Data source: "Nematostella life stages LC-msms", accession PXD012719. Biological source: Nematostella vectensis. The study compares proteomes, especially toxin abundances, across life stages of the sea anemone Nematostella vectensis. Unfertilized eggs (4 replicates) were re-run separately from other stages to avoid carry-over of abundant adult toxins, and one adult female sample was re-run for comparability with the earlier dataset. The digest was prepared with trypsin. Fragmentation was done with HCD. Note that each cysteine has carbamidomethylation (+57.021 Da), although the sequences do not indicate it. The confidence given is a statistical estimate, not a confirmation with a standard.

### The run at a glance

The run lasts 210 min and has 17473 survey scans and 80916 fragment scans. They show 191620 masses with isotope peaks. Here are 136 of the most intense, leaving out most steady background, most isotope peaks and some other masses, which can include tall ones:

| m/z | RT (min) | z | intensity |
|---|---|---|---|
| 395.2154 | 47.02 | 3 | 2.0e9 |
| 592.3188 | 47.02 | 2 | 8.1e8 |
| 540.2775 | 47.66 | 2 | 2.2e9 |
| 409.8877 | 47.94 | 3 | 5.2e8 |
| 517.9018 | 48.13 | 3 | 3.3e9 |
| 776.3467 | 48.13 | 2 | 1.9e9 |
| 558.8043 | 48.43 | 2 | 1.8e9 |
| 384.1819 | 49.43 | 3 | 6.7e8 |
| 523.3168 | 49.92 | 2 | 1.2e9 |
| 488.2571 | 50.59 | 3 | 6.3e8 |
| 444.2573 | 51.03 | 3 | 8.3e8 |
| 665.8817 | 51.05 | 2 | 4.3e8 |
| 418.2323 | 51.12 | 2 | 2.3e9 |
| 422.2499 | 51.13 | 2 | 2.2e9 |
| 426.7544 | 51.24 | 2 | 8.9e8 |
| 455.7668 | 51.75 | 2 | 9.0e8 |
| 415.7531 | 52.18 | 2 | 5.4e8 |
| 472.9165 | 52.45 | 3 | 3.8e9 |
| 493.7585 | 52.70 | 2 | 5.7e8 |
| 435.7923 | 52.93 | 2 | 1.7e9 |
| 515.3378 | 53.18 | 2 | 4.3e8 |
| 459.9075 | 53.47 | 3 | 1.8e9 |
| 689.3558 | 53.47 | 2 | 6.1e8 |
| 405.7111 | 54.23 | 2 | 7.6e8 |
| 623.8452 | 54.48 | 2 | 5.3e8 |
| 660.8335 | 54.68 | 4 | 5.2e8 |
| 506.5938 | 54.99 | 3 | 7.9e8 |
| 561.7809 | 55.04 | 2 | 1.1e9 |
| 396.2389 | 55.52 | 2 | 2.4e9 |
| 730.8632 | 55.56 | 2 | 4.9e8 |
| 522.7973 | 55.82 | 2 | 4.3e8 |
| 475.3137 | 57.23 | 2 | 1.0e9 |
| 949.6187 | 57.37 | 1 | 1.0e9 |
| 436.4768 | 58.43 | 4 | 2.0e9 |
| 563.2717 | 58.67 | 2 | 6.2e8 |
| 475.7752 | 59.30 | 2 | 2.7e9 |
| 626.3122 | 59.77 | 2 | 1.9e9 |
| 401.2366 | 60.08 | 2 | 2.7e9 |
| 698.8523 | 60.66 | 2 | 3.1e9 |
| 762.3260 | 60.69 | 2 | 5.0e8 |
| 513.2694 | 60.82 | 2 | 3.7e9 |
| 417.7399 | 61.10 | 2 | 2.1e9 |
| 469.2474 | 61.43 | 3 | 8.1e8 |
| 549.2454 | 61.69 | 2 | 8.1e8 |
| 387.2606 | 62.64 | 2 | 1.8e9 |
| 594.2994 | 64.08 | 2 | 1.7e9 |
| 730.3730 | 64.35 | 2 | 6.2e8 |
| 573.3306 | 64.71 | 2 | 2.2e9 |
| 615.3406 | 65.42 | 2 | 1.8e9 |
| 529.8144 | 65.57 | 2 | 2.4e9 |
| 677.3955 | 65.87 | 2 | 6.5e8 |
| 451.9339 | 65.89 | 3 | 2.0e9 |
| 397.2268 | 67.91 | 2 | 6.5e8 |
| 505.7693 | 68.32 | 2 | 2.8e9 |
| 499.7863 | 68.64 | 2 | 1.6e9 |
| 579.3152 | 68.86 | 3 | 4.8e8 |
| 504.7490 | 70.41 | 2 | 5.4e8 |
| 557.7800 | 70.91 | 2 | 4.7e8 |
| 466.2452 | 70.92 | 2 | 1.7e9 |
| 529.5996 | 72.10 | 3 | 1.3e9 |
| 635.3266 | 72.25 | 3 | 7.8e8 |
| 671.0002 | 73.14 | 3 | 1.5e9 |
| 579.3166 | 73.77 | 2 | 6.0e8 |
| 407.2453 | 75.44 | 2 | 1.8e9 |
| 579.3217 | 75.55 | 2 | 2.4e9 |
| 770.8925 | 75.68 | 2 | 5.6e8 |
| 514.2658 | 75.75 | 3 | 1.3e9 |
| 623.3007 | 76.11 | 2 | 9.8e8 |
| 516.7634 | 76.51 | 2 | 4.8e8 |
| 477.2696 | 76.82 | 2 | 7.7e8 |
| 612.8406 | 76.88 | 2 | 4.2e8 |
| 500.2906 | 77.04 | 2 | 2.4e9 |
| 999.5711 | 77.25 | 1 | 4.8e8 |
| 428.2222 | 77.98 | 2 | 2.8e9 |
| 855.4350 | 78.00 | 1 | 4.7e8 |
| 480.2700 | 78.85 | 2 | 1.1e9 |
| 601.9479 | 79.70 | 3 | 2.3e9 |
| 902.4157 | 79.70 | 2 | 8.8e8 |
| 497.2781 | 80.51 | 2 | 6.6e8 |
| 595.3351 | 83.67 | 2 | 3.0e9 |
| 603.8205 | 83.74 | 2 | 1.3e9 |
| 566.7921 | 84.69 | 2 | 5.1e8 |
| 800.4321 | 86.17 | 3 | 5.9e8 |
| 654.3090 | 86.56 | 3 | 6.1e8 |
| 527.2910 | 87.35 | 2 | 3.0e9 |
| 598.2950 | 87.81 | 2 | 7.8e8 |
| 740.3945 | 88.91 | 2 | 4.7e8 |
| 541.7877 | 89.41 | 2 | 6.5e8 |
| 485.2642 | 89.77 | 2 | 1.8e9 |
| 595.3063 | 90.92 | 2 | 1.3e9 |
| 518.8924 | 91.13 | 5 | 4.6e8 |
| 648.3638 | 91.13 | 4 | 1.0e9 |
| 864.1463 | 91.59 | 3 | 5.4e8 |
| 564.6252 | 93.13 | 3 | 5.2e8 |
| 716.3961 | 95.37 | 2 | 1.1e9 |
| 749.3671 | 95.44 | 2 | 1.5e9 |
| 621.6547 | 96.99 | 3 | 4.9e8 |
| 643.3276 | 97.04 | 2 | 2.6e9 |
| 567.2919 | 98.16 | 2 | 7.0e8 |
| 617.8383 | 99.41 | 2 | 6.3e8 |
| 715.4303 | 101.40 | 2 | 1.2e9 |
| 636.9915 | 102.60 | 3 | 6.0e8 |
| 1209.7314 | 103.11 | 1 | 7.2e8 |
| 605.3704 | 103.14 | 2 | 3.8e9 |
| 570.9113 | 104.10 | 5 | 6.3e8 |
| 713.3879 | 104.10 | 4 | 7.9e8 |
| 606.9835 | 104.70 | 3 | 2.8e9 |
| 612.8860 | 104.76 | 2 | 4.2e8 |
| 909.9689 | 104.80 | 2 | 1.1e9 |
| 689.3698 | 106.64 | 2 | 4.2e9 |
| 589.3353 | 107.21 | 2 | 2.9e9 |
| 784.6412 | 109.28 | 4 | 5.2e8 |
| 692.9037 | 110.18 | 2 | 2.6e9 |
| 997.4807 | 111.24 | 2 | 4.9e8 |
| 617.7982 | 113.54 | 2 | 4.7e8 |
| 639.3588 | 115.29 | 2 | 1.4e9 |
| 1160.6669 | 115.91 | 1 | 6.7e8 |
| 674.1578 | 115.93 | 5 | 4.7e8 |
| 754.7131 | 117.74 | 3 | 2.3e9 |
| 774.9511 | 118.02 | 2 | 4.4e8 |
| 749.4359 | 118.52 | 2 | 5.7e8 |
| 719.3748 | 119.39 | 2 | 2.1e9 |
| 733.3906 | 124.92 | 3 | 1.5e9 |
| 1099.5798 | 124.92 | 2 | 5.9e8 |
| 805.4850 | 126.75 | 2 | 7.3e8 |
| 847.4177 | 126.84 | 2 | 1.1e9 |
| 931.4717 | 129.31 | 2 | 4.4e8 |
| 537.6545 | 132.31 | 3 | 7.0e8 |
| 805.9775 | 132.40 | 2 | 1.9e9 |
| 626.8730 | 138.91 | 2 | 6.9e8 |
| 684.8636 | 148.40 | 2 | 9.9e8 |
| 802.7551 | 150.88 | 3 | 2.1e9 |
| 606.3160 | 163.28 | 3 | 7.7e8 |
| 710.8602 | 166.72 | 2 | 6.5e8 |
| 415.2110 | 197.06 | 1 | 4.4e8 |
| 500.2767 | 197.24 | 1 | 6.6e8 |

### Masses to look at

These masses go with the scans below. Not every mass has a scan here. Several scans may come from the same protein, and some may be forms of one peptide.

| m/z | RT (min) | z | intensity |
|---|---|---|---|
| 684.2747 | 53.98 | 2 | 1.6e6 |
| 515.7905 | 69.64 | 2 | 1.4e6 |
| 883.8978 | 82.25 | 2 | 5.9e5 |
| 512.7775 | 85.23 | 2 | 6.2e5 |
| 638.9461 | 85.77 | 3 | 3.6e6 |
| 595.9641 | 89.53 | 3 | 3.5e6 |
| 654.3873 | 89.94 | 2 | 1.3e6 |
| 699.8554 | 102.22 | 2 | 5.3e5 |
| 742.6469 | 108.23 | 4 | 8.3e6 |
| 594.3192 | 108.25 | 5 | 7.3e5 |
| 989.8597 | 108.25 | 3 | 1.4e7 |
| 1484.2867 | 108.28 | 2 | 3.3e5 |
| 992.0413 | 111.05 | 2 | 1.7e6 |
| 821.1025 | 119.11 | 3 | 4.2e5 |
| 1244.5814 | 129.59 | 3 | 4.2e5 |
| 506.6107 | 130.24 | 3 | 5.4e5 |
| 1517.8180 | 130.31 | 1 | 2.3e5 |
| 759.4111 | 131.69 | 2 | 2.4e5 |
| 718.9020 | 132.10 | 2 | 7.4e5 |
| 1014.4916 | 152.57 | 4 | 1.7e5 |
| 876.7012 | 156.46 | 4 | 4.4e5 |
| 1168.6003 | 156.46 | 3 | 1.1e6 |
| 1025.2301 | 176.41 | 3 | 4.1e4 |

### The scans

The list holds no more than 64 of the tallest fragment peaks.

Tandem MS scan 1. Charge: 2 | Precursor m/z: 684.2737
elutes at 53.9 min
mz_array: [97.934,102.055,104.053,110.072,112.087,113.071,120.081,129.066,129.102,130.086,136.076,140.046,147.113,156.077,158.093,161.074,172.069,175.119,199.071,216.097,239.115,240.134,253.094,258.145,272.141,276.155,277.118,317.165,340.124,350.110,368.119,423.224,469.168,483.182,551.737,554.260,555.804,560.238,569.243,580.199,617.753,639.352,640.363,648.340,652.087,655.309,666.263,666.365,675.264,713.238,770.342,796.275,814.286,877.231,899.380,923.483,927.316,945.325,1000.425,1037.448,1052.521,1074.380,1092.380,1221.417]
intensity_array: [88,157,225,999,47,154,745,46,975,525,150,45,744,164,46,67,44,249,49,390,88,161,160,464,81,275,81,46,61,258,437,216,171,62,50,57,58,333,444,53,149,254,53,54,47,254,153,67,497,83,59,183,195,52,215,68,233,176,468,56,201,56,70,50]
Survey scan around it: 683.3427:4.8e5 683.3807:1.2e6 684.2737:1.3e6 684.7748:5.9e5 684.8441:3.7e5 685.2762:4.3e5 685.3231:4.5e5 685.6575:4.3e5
Likeliest peptide: DDHTEDTMFEK
Confidence in the match: almost certain, 99%
Annotated peaks:
  102.055 immonium E
  104.053 immonium M
  110.072 immonium H
  120.081 immonium F
  129.102 y1-H2O
  130.086 y1-NH3
  147.113 y1
  239.115 int HT
  253.094 int DH
  258.145 y2-H2O
  276.155 y2
  277.118 int FE
  340.124 a3
  350.110 b3-H2O
  368.119 b3
  423.224 y3
  469.168 b4
  483.182 int DHTE
  554.260 y4
  560.238 y9-H2O^2
  569.243 y9^2
  580.199 b5-H2O
  617.753 y10-H2O^2
  655.309 y5
  675.264 precursor-H2O^2
  713.238 b6
  770.342 y6
  796.275 b7-H2O
  814.286 b7
  899.380 y7
  927.316 b8-H2O
  945.325 b8
  1000.425 y8
  1074.380 b9-H2O
  1092.380 b9

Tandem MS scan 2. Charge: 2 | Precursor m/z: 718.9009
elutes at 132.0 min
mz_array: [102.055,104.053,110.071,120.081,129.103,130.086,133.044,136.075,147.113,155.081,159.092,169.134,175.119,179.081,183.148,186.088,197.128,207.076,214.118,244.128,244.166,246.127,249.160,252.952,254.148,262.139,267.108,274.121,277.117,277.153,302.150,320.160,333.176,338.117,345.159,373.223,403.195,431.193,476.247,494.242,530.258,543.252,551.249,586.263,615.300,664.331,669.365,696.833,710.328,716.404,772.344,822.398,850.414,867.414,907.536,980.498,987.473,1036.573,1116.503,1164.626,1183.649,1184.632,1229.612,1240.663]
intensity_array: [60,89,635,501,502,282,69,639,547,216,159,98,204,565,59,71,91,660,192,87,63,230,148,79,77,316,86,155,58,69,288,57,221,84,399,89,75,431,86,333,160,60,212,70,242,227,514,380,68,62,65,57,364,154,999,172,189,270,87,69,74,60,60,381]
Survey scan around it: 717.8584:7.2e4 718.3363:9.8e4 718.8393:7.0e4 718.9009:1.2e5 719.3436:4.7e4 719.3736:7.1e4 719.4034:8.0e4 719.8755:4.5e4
Likeliest peptide: VPGFEPYLVFLR
Confidence in the match: almost certain, 99%
Annotated peaks:
  102.055 immonium E
  120.081 immonium F
  136.075 immonium Y
  169.134 a2
  175.119 y1
  197.128 b2
  254.148 b3
  302.150 int PGF
  431.193 int PGFE
  530.258 b5
  669.365 y11^2
  907.536 y7
  1036.573 y8
  1183.649 y9
  1240.663 y10
Probably mixed in: CLALLDYLTNNK (2+), giving y1 147.113, b2 274.121, b3 345.159, y4 476.247, y7 867.414, y8 980.498, y10 1164.626

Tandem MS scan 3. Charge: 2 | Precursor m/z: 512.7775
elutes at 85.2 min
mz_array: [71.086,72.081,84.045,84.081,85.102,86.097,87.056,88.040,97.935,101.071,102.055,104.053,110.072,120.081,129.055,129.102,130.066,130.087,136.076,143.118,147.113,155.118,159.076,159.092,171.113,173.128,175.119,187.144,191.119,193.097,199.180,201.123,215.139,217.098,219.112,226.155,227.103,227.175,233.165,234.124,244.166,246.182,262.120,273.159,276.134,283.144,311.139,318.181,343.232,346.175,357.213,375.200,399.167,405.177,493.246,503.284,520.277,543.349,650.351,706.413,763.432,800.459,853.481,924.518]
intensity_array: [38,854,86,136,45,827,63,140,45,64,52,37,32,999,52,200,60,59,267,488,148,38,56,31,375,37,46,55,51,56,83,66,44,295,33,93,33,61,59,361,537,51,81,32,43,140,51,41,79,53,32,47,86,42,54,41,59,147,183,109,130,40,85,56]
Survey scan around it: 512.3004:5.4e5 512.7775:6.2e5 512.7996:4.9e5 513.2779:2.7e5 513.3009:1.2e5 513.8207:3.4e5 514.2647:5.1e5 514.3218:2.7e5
Likeliest peptide: NFLFQEVK
Confidence in the match: highly likely, 95%
Annotated peaks:
  72.081 immonium V
  84.045 immonium E-H2O
  84.081 immonium K-NH3
  86.097 immonium L/I
  87.056 a1
  101.071 immonium Q
  102.055 immonium E
  120.081 immonium F
  129.102 y1-H2O
  130.087 y1-NH3
  147.113 y1
  234.124 a2
  246.182 y2
  262.120 b2
  276.134 int FQ
  357.213 y3-H2O
  375.200 b3
  405.177 int FQE
  503.284 y4
  650.351 y5
  763.432 y6

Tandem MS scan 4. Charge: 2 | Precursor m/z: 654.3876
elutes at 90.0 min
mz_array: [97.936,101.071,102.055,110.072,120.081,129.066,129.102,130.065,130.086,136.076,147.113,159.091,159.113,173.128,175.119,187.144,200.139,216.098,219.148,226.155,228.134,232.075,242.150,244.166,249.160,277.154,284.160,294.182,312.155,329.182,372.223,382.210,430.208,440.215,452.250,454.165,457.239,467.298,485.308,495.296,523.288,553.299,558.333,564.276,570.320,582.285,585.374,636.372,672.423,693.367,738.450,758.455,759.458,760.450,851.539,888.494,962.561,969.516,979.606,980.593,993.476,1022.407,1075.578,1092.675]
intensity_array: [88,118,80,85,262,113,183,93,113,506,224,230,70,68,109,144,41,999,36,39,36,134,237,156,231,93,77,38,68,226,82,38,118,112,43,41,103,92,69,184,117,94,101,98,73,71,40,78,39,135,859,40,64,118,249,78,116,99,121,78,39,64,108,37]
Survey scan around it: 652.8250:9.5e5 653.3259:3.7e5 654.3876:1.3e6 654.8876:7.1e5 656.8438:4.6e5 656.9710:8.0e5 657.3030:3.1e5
Likeliest peptide: TNIQLPGVLGAPK
Confidence in the match: almost certain, 99%
Annotated peaks:
  101.071 immonium Q
  129.066 int GA
  129.102 y1-H2O
  130.086 y1-NH3
  147.113 y1
  200.139 int NI-CO
  216.098 b2
  226.155 y2-H2O
  228.134 int NI
  242.150 int IQ
  244.166 y2
  312.155 b3-NH3
  329.182 b3
  372.223 y4
  440.215 b4-NH3
  457.239 b4
  485.308 y5
  495.296 int PGVLGA
  553.299 b5-NH3
  570.320 b5
  738.450 y8
  851.539 y9
  962.561 y10-NH3
  979.606 y10
  1092.675 y11

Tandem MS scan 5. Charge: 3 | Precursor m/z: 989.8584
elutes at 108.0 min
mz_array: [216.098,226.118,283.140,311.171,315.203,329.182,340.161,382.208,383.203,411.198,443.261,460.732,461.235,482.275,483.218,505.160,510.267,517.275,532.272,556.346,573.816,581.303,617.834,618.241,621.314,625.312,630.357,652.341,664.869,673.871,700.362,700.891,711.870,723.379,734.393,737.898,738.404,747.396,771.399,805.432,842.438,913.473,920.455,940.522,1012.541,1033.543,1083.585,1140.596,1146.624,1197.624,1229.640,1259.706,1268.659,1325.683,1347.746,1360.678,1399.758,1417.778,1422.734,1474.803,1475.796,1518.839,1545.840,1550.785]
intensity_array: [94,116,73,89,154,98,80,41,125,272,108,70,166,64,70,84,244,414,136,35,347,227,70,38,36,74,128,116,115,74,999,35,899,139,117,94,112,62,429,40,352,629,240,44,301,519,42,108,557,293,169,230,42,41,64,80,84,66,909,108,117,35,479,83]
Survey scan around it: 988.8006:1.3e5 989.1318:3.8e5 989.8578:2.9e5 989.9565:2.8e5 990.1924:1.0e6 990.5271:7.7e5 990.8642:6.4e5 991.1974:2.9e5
Likeliest peptide: ALQGHNIADLILSAGAPGAGGAVAAAPAAGGEAK
Confidence in the match: almost certain, 99%
Annotated peaks:
  216.098 int SAG
  226.118 int GAP
  283.140 int GAPG
  311.171 int AAAP
  329.182 y3-H2O
  340.161 int PGAGG
  411.198 int PGAGGA
  460.732 b9^2
  461.235 y5
  483.218 int PAAGGE
  517.275 b10^2
  532.272 y6
  573.816 b11^2
  621.314 b6
  630.357 b12^2
  664.869 b13-H2O^2
  673.871 b13^2
  700.362 y8
  711.870 y18^2
  734.393 b7
  737.898 b15^2
  738.404 b15^2 isotope
  747.396 y19^2
  771.399 y9
  805.432 b8
  842.438 y10
  913.473 y11
  920.455 b9
  1012.541 y12
  1033.543 b10
  1083.585 y13
  1140.596 y14
  1146.624 b11
  1197.624 y15
  1259.706 b12
  1268.659 y16
  1325.683 y17
  1399.758 b14-H2O
  1417.778 b14
  1422.734 y18
  1474.803 b15
  1475.796 b15 isotope
  1545.840 b16
  1550.785 y20

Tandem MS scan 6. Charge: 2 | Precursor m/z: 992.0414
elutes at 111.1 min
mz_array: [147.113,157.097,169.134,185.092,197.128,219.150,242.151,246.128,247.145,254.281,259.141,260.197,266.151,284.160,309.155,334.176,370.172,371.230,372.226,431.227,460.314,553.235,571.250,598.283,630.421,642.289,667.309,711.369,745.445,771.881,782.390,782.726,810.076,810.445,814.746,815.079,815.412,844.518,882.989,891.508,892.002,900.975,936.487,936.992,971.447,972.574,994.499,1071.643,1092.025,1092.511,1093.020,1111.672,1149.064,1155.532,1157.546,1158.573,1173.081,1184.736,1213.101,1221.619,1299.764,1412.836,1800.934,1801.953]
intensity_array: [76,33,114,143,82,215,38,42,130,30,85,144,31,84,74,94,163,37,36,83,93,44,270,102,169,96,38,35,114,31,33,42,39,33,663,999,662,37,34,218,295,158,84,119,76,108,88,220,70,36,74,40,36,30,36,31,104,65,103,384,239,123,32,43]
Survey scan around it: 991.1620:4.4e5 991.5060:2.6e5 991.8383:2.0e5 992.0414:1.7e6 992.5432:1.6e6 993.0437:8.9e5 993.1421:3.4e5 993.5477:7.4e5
Likeliest peptide: NSPSGQIDIVQVDGLTVLK
Confidence in the match: almost certain, 99%
Annotated peaks:
  147.113 y1
  260.197 y2
  370.172 int PSGQ
  371.230 int GLTV
  460.314 y4
  553.235 b6-H2O
  571.250 b6
  598.283 int PSGQID
  630.421 y6
  667.309 b7-NH3
  745.445 y7
  844.518 y8
  882.989 y17-NH3^2
  891.508 y17^2
  892.002 y17^2 isotope
  972.574 y9
  1071.643 y10
  1184.736 y11
  1221.619 b12-NH3
  1299.764 y12
  1412.836 y13

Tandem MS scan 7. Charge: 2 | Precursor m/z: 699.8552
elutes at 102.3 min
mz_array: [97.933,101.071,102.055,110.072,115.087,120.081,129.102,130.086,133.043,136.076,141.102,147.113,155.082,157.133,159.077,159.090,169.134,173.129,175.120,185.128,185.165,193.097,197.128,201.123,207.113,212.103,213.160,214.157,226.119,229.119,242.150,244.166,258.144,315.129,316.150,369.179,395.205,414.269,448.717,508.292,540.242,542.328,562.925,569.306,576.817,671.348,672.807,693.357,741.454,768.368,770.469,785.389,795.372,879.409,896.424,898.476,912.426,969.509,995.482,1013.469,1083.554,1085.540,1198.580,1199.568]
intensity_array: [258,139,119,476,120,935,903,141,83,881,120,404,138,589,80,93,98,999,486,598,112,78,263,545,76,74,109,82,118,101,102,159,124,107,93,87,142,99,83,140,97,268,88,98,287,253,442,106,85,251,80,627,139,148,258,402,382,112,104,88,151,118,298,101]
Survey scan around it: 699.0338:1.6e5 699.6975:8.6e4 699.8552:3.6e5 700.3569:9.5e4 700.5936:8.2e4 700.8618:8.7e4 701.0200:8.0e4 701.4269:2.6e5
Likeliest peptide: SLDNALNYLGYR
Confidence in the match: almost certain, 99%
Annotated peaks:
  136.076 immonium Y
  173.129 a2
  175.120 y1
  201.123 b2
  316.150 b3
  395.205 y3
  508.292 y4
  671.348 y5
  768.368 y6-NH3
  785.389 y6
  898.476 y7
  969.509 y8
  1083.554 y9
  1198.580 y10

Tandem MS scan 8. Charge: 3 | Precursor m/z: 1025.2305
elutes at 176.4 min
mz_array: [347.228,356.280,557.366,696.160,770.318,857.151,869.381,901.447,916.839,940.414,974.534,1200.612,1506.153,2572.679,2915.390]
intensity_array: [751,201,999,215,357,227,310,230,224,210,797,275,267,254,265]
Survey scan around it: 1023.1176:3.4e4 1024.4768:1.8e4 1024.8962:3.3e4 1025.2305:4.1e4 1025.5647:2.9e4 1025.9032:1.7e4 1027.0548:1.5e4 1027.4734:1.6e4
Likeliest peptide: IALCESQVWLPVASLFGLLGCSIPISLK isolated at M+2
Confidence in the match: about even, 60%
Annotated peaks:
  347.228 y3
  557.366 y5
  901.447 b8
  974.534 y9
  1200.612 b10

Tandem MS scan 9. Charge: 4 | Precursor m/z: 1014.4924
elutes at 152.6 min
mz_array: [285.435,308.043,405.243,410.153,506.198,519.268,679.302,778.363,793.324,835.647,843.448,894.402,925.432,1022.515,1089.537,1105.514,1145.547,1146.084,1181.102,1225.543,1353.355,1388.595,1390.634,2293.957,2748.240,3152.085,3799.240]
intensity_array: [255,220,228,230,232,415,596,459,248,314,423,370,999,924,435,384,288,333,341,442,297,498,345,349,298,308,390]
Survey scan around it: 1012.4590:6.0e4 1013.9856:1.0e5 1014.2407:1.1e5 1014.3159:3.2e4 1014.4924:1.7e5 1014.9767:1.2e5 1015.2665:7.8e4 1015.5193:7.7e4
Likeliest peptide: VYFVHSFAAPLDDITKDWALATTTYGNEFVCMVNR isolated at M+3
Confidence in the match: about even, 60%
Annotated peaks:
  519.268 y4
  679.302 y5
  778.363 y6
  925.432 y7
  1022.515 b9
  1181.102 b21^2
  1225.543 y10
  1388.595 y11

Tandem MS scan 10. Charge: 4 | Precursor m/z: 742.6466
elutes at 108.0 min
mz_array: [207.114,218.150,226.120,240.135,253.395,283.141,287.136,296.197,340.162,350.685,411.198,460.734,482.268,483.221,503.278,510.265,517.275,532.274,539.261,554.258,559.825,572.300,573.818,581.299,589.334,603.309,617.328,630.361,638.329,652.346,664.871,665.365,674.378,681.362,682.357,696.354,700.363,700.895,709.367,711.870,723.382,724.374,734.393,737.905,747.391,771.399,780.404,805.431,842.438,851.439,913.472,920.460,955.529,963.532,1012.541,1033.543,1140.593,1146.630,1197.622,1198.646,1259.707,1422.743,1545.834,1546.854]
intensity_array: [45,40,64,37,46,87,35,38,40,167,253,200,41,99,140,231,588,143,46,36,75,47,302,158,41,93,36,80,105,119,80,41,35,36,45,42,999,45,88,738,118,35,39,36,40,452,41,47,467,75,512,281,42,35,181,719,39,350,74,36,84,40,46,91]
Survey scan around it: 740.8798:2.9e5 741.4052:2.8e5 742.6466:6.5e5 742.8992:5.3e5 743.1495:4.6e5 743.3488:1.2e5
The same neutral mass as scan 5, in a different charge state and at about the same time. Recurring here: scan 5's y10, y11, y12, y14, y15, y18, y18^2 and y19^2.
Likeliest peptide: ALQGHNIADLILSAGAPGAGGAVAAAPAAGGEAK
Confidence in the match: almost certain, 99%
Annotated peaks:
  218.150 y2
  226.120 int GAP
  240.135 int AAP
  283.141 int GAPG
  287.136 int SAGA
  340.162 int PGAGG
  350.685 y8^2
  411.198 int PGAGGA
  460.734 b9^2
  483.221 int PAAGGE
  517.275 b10^2
  532.274 y6
  573.818 b11^2
  603.309 y7
  630.361 b12^2
  664.871 b13-H2O^2
  665.365 b13-NH3^2
  682.357 y8-H2O
  700.363 y8
  711.870 y18^2
  734.393 b7
  737.905 b15^2
  747.391 y19^2
  771.399 y9
  805.431 b8
  842.438 y10
  913.472 y11
  920.460 b9
  1012.541 y12
  1033.543 b10
  1140.593 y14
  1146.630 b11
  1197.622 y15
  1259.707 b12
  1422.743 y18
  1545.834 b16

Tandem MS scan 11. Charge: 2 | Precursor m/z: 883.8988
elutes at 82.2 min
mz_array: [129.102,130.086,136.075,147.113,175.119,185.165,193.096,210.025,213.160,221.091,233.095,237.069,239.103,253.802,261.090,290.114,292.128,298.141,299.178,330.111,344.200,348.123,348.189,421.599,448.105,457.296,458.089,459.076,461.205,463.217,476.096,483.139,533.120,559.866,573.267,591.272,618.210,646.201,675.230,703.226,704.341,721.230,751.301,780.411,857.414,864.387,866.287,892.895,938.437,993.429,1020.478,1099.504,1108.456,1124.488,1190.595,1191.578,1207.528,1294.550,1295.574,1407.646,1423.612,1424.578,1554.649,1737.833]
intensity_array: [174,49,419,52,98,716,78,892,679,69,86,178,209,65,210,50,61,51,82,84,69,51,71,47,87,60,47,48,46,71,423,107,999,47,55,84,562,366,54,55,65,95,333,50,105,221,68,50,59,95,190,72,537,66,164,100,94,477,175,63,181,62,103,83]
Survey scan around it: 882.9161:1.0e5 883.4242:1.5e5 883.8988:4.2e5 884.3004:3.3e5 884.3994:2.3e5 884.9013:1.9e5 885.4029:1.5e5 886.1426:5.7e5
Likeliest peptide: VLMESVDELCQDSNK
Confidence in the match: almost certain, 99%
Annotated peaks:
  129.102 y1-H2O
  130.086 y1-NH3
  147.113 y1
  185.165 a2
  213.160 b2
  330.111 int MES-H2O
  344.200 b3
  348.123 int MES
  348.189 y3
  461.205 int LMES
  463.217 y4
  573.267 y5-H2O
  591.272 y5
  751.301 y6
  864.387 y7
  993.429 y8
  1108.456 y9
  1207.528 y10
  1294.550 y11
  1423.612 y12
  1554.649 y13

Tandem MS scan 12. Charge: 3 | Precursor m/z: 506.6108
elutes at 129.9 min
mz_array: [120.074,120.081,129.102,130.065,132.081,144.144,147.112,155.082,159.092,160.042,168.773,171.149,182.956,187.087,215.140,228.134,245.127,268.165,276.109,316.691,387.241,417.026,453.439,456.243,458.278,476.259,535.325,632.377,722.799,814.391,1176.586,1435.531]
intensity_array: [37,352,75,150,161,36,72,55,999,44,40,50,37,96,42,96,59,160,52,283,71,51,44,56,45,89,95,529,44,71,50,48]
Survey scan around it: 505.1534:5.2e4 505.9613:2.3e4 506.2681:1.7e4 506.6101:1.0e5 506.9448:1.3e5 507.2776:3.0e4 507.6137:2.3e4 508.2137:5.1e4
Likeliest peptide: INVEPFWPGLFAK
Confidence in the match: highly likely, 90%
Annotated peaks:
  120.081 immonium F
  129.102 y1-H2O
  147.112 y1
  155.082 int PG
  159.092 immonium W
  228.134 b2
  245.127 int PF
  268.165 y5^2
  316.691 y6^2
  456.243 b4
  535.325 y5
  632.377 y6

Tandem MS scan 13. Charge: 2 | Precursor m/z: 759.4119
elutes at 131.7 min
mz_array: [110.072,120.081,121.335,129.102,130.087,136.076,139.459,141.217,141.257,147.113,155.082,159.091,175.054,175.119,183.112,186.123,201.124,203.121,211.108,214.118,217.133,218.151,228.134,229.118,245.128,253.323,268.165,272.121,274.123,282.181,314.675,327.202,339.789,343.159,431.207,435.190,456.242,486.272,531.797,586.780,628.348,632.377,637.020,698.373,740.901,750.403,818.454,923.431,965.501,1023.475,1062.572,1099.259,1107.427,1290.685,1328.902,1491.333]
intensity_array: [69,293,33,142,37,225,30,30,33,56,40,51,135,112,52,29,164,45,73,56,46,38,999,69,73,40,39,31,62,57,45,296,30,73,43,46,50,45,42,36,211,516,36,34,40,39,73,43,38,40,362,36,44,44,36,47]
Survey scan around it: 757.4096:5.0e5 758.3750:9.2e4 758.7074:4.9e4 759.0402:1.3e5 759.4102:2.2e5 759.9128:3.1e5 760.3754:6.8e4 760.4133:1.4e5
The same neutral mass as scan 12, in a different charge state, but 2 min later. The peaks in common include scan 12's b2, b4, y1 and y6.
Likeliest peptide: INVEPFWPGLFAK
Confidence in the match: almost certain, 99%
Annotated peaks:
  120.081 immonium F
  129.102 y1-H2O
  130.087 y1-NH3
  147.113 y1
  155.082 int PG
  159.091 immonium W
  186.123 int NV-CO
  201.124 y2-NH3
  211.108 b2-NH3
  214.118 int NV
  217.133 int PF-CO
  218.151 y2
  228.134 b2
  229.118 int VE
  245.128 int PF
  268.165 int PGL
  327.202 b3
  343.159 int NVE
  431.207 int PFW
  456.242 b4
  486.272 int PGLFA
  531.797 y9^2
  632.377 y6
  750.403 precursor-H2O^2
  818.454 y7
  965.501 b8-H2O
  1062.572 y9
  1290.685 y11

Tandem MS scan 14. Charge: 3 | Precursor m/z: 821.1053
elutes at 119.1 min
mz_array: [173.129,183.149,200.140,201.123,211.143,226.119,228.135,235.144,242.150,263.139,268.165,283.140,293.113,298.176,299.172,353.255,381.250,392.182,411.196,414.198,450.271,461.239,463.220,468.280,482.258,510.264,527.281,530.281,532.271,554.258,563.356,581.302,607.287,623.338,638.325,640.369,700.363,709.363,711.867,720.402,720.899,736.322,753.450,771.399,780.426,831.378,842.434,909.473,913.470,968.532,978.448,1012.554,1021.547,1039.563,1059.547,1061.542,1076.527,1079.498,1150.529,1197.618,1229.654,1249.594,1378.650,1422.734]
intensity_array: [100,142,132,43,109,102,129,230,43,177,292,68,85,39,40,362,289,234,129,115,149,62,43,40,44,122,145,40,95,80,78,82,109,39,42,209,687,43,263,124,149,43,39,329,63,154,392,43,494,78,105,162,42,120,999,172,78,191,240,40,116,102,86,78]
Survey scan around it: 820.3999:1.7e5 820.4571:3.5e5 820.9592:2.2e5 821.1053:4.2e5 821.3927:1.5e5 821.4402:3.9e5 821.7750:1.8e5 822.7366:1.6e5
Compared with scan 5, this peptide measures about 506.26 Da lighter. Shared peaks include that scan's y8, y9, y10, y11, y12, y15, y18 and y18^2. Shifted by that mass: scan 5's b7 to 228.135 (b2 here), b8 to 299.172 (b3 here), b9 to 414.198 (b4 here), b10 to 527.281 (b5 here), b11 to 640.369 (b6 here).
Likeliest peptide: NIADLILSAGAPGAGGAVAAAPAAGGEAK
Confidence in the match: almost certain, 99%
Annotated peaks:
  200.140 a2
  201.123 y2-NH3
  226.119 int GAP
  228.135 b2
  242.150 int AVA
  283.140 int GAPG
  299.172 b3
  411.196 int PGAGGA
  414.198 b4
  461.239 y5
  510.264 b5-NH3
  527.281 b5
  532.271 y6
  623.338 b6-NH3
  640.369 b6
  700.363 y8
  711.867 y18^2
  753.450 b7
  771.399 y9
  842.434 y10
  913.470 y11
  968.532 b10
  1012.554 y12
  1039.563 b11
  1197.618 y15
  1422.734 y18

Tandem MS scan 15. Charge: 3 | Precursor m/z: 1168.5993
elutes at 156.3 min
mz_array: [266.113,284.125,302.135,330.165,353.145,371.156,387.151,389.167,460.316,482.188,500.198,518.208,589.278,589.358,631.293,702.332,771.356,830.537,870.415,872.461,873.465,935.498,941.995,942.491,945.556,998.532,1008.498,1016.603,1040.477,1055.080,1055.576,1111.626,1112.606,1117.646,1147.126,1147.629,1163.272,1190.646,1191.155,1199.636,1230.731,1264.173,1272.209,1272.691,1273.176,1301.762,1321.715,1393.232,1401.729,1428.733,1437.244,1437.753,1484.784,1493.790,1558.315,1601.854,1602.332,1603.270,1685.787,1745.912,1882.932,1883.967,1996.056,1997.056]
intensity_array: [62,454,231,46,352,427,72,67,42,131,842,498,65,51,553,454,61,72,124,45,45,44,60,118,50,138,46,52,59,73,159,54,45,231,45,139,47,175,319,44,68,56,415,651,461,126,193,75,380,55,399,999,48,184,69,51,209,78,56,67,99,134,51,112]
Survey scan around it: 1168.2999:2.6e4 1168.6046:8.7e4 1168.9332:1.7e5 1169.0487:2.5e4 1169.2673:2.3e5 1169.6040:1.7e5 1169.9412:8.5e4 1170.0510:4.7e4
Likeliest peptide: (ac)-ASTSELACVYSALILHDDDVAITADKIETLVK
Confidence in the match: almost certain, 99%
Annotated peaks:
  284.125 b3-H2O
  302.135 b3
  330.165 int SEL
  371.156 b4-H2O
  389.167 b4
  460.316 y4
  500.198 b5-H2O
  518.208 b5
  589.358 y5
  631.293 b6
  702.332 b7
  830.537 y7
  873.465 y16^2
  941.995 y17^2
  942.491 y17^2 isotope
  945.556 y8
  998.532 y18^2
  1016.603 y9
  1055.080 y19^2
  1055.576 y19^2 isotope
  1111.626 y20^2
  1117.646 y10
  1147.126 y21^2
  1190.646 y22^2
  1191.155 y22^2 isotope
  1230.731 y11
  1301.762 y12
  1321.715 y24^2
  1393.232 y25-NH3^2
  1401.729 y25^2
  1428.733 y26-NH3^2
  1437.244 y26^2
  1437.753 y26^2 isotope
  1484.784 y27-H2O^2
  1493.790 y27^2
  1558.315 y28^2
  1601.854 y29^2
  1745.912 y16
  1996.056 y18
  1997.056 y18 isotope

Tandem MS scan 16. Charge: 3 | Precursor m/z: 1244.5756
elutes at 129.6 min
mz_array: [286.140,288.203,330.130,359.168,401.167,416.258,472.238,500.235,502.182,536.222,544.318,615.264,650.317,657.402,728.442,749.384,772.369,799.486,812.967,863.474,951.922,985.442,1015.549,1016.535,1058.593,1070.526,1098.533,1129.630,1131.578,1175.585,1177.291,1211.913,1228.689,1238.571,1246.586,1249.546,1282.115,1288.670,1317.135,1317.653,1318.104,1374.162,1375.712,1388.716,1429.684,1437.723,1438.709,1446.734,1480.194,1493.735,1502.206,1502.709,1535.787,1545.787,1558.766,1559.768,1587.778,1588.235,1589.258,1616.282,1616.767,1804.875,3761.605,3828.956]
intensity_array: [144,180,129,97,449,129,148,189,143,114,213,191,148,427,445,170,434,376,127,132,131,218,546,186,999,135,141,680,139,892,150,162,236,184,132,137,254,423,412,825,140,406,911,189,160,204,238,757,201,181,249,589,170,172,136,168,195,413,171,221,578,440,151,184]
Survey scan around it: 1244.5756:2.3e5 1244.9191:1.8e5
Likeliest peptide: VPFNAENPVSCWEEKDYEFCVAPVLVCTEIK isolated at M+2
Confidence in the match: more likely than not, 75%
Close rivals: VPFN(deam)AENPVSCWEEKDYEFCVAPVLVCTEIK isolated at M+1 (less likely, 5%); VPFNAEN(deam)PVSCWEEKDYEFCVAPVLVCTEIK isolated at M+1 (less likely, 5%)
A deamidated peptide is hard to tell from a heavier isotope of the unmodified one.
Annotated peaks under the best match:
  650.317 y5
  749.384 y6
  772.369 b7
  951.922 b16^2
  1058.593 y9
  1129.630 y10
  1228.689 y11
  1388.716 y12
  1535.787 y13

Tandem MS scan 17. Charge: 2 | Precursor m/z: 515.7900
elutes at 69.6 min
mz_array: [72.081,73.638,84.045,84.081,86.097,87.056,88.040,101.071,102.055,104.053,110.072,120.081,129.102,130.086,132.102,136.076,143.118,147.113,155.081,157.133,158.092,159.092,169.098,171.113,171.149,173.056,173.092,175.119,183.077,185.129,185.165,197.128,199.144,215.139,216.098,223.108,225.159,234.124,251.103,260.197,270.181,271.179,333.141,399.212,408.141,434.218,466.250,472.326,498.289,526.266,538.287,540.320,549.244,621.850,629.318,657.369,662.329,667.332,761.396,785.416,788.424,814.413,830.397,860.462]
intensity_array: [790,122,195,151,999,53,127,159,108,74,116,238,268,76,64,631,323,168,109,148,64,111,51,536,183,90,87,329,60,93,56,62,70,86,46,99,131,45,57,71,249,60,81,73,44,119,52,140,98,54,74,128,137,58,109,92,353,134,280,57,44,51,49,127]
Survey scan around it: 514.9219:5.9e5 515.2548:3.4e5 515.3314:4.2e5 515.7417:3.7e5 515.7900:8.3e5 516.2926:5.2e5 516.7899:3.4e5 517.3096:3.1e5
Likeliest peptide: VAVVLDQMR
Confidence in the match: almost certain, 99%
Annotated peaks:
  72.081 immonium V
  84.045 immonium Q-NH3
  86.097 immonium L/I
  88.040 immonium D
  101.071 immonium Q
  104.053 immonium M
  143.118 a2
  158.092 y1-NH3
  171.113 b2
  171.149 int VV-CO
  175.119 y1
  199.144 int VV
  270.181 b3
  434.218 y3
  466.250 y8^2
  549.244 y4
  662.329 y5
  761.396 y6
  860.462 y7

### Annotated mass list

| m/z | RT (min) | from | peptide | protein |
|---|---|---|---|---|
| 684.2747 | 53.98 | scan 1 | DDHTEDTMFEK | Uncharacterized protein (A7SJR7) |
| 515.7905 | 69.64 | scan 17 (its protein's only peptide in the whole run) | VAVVLDQMR | ADP-dependent glucokinase (A7SLP2) (rests on one peptide) |
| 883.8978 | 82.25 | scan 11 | VLMESVDELCQDSNK | v1g168210 |
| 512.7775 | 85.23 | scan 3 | NFLFQEVK | Nuclear pore complex protein Nup205 (A7SXW2) |
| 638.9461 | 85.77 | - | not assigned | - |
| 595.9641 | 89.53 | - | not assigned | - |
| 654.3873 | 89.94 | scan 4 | TNIQLPGVLGAPK | Nuclear pore complex protein Nup205 (A7SXW2) |
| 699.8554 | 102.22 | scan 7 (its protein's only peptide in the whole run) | SLDNALNYLGYR | Glutamine amidotransferase domain-containing protein (A7SPR8) (rests on one peptide) |
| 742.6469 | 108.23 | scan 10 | ALQGHNIADLILSAGAPGAGGAVAAAPAAGGEAK | Large ribosomal subunit protein P1 (A7S837) |
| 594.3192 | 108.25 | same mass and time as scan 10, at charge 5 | ALQGHNIADLILSAGAPGAGGAVAAAPAAGGEAK | Large ribosomal subunit protein P1 (A7S837) |
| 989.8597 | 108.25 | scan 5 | ALQGHNIADLILSAGAPGAGGAVAAAPAAGGEAK | Large ribosomal subunit protein P1 (A7S837) |
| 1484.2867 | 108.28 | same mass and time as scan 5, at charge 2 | ALQGHNIADLILSAGAPGAGGAVAAAPAAGGEAK | Large ribosomal subunit protein P1 (A7S837) |
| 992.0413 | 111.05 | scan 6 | NSPSGQIDIVQVDGLTVLK | v1g168210 |
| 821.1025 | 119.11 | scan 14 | NIADLILSAGAPGAGGAVAAAPAAGGEAK | Large ribosomal subunit protein P1 (A7S837) |
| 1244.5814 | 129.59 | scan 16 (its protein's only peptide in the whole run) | VPFNAENPVSCWEEKDYEFCVAPVLVCTEIK isolated at M+2 (uncertain) | ADP-dependent glucokinase (A7SLP2) (rests on one peptide) |
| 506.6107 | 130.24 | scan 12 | INVEPFWPGLFAK | Large ribosomal subunit protein P1 (A7S837) |
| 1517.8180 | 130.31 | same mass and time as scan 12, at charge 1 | INVEPFWPGLFAK | Large ribosomal subunit protein P1 (A7S837) |
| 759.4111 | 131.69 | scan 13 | INVEPFWPGLFAK | Large ribosomal subunit protein P1 (A7S837) |
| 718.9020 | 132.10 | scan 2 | VPGFEPYLVFLR | Nuclear pore complex protein Nup205 (A7SXW2) |
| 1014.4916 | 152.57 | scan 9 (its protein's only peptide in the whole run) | VYFVHSFAAPLDDITKDWALATTTYGNEFVCMVNR isolated at M+3 (uncertain) | Glutamine amidotransferase domain-containing protein (A7SPR8), if the peptide is right (rests on one peptide) |
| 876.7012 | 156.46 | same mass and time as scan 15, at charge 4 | (ac)-ASTSELACVYSALILHDDDVAITADKIETLVK | Large ribosomal subunit protein P1 (A7S837) |
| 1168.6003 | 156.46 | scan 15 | (ac)-ASTSELACVYSALILHDDDVAITADKIETLVK | Large ribosomal subunit protein P1 (A7S837) |
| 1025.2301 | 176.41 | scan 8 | IALCESQVWLPVASLFGLLGCSIPISLK isolated at M+2 (uncertain) | Nuclear pore complex protein Nup205 (A7SXW2), if the peptide is right |

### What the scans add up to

- Scans 2, 3 and 4: 3 peptides of Nuclear pore complex protein Nup205 (NEMVEDRAFT_v1g137206, A7SXW2). These scans cover residues 715-726, 1012-1024 and 1271-1278 of its 1957 residues. Scan 8 may belong here too.
- Scans 5, 10, 12, 13, 14 and 15: 4 peptides of Large ribosomal subunit protein P1 (NEMVEDRAFT_v1g186829, A7S837). These scans cover residues 2-33 and 37-83 of its 110 residues.
- Scans 6 and 11: 2 peptides of Eukaryotic translation initiation factor 3 subunit H (v1g168210, A7SA47). These scans cover residues 9-27 and 225-239 of its 332 residues.
- Scans 16 and 17: 2 peptides of ADP-dependent glucokinase (NEMVEDRAFT_v1g230488, A7SLP2). These scans cover residues 297-305 and 391-421 of its 439 residues.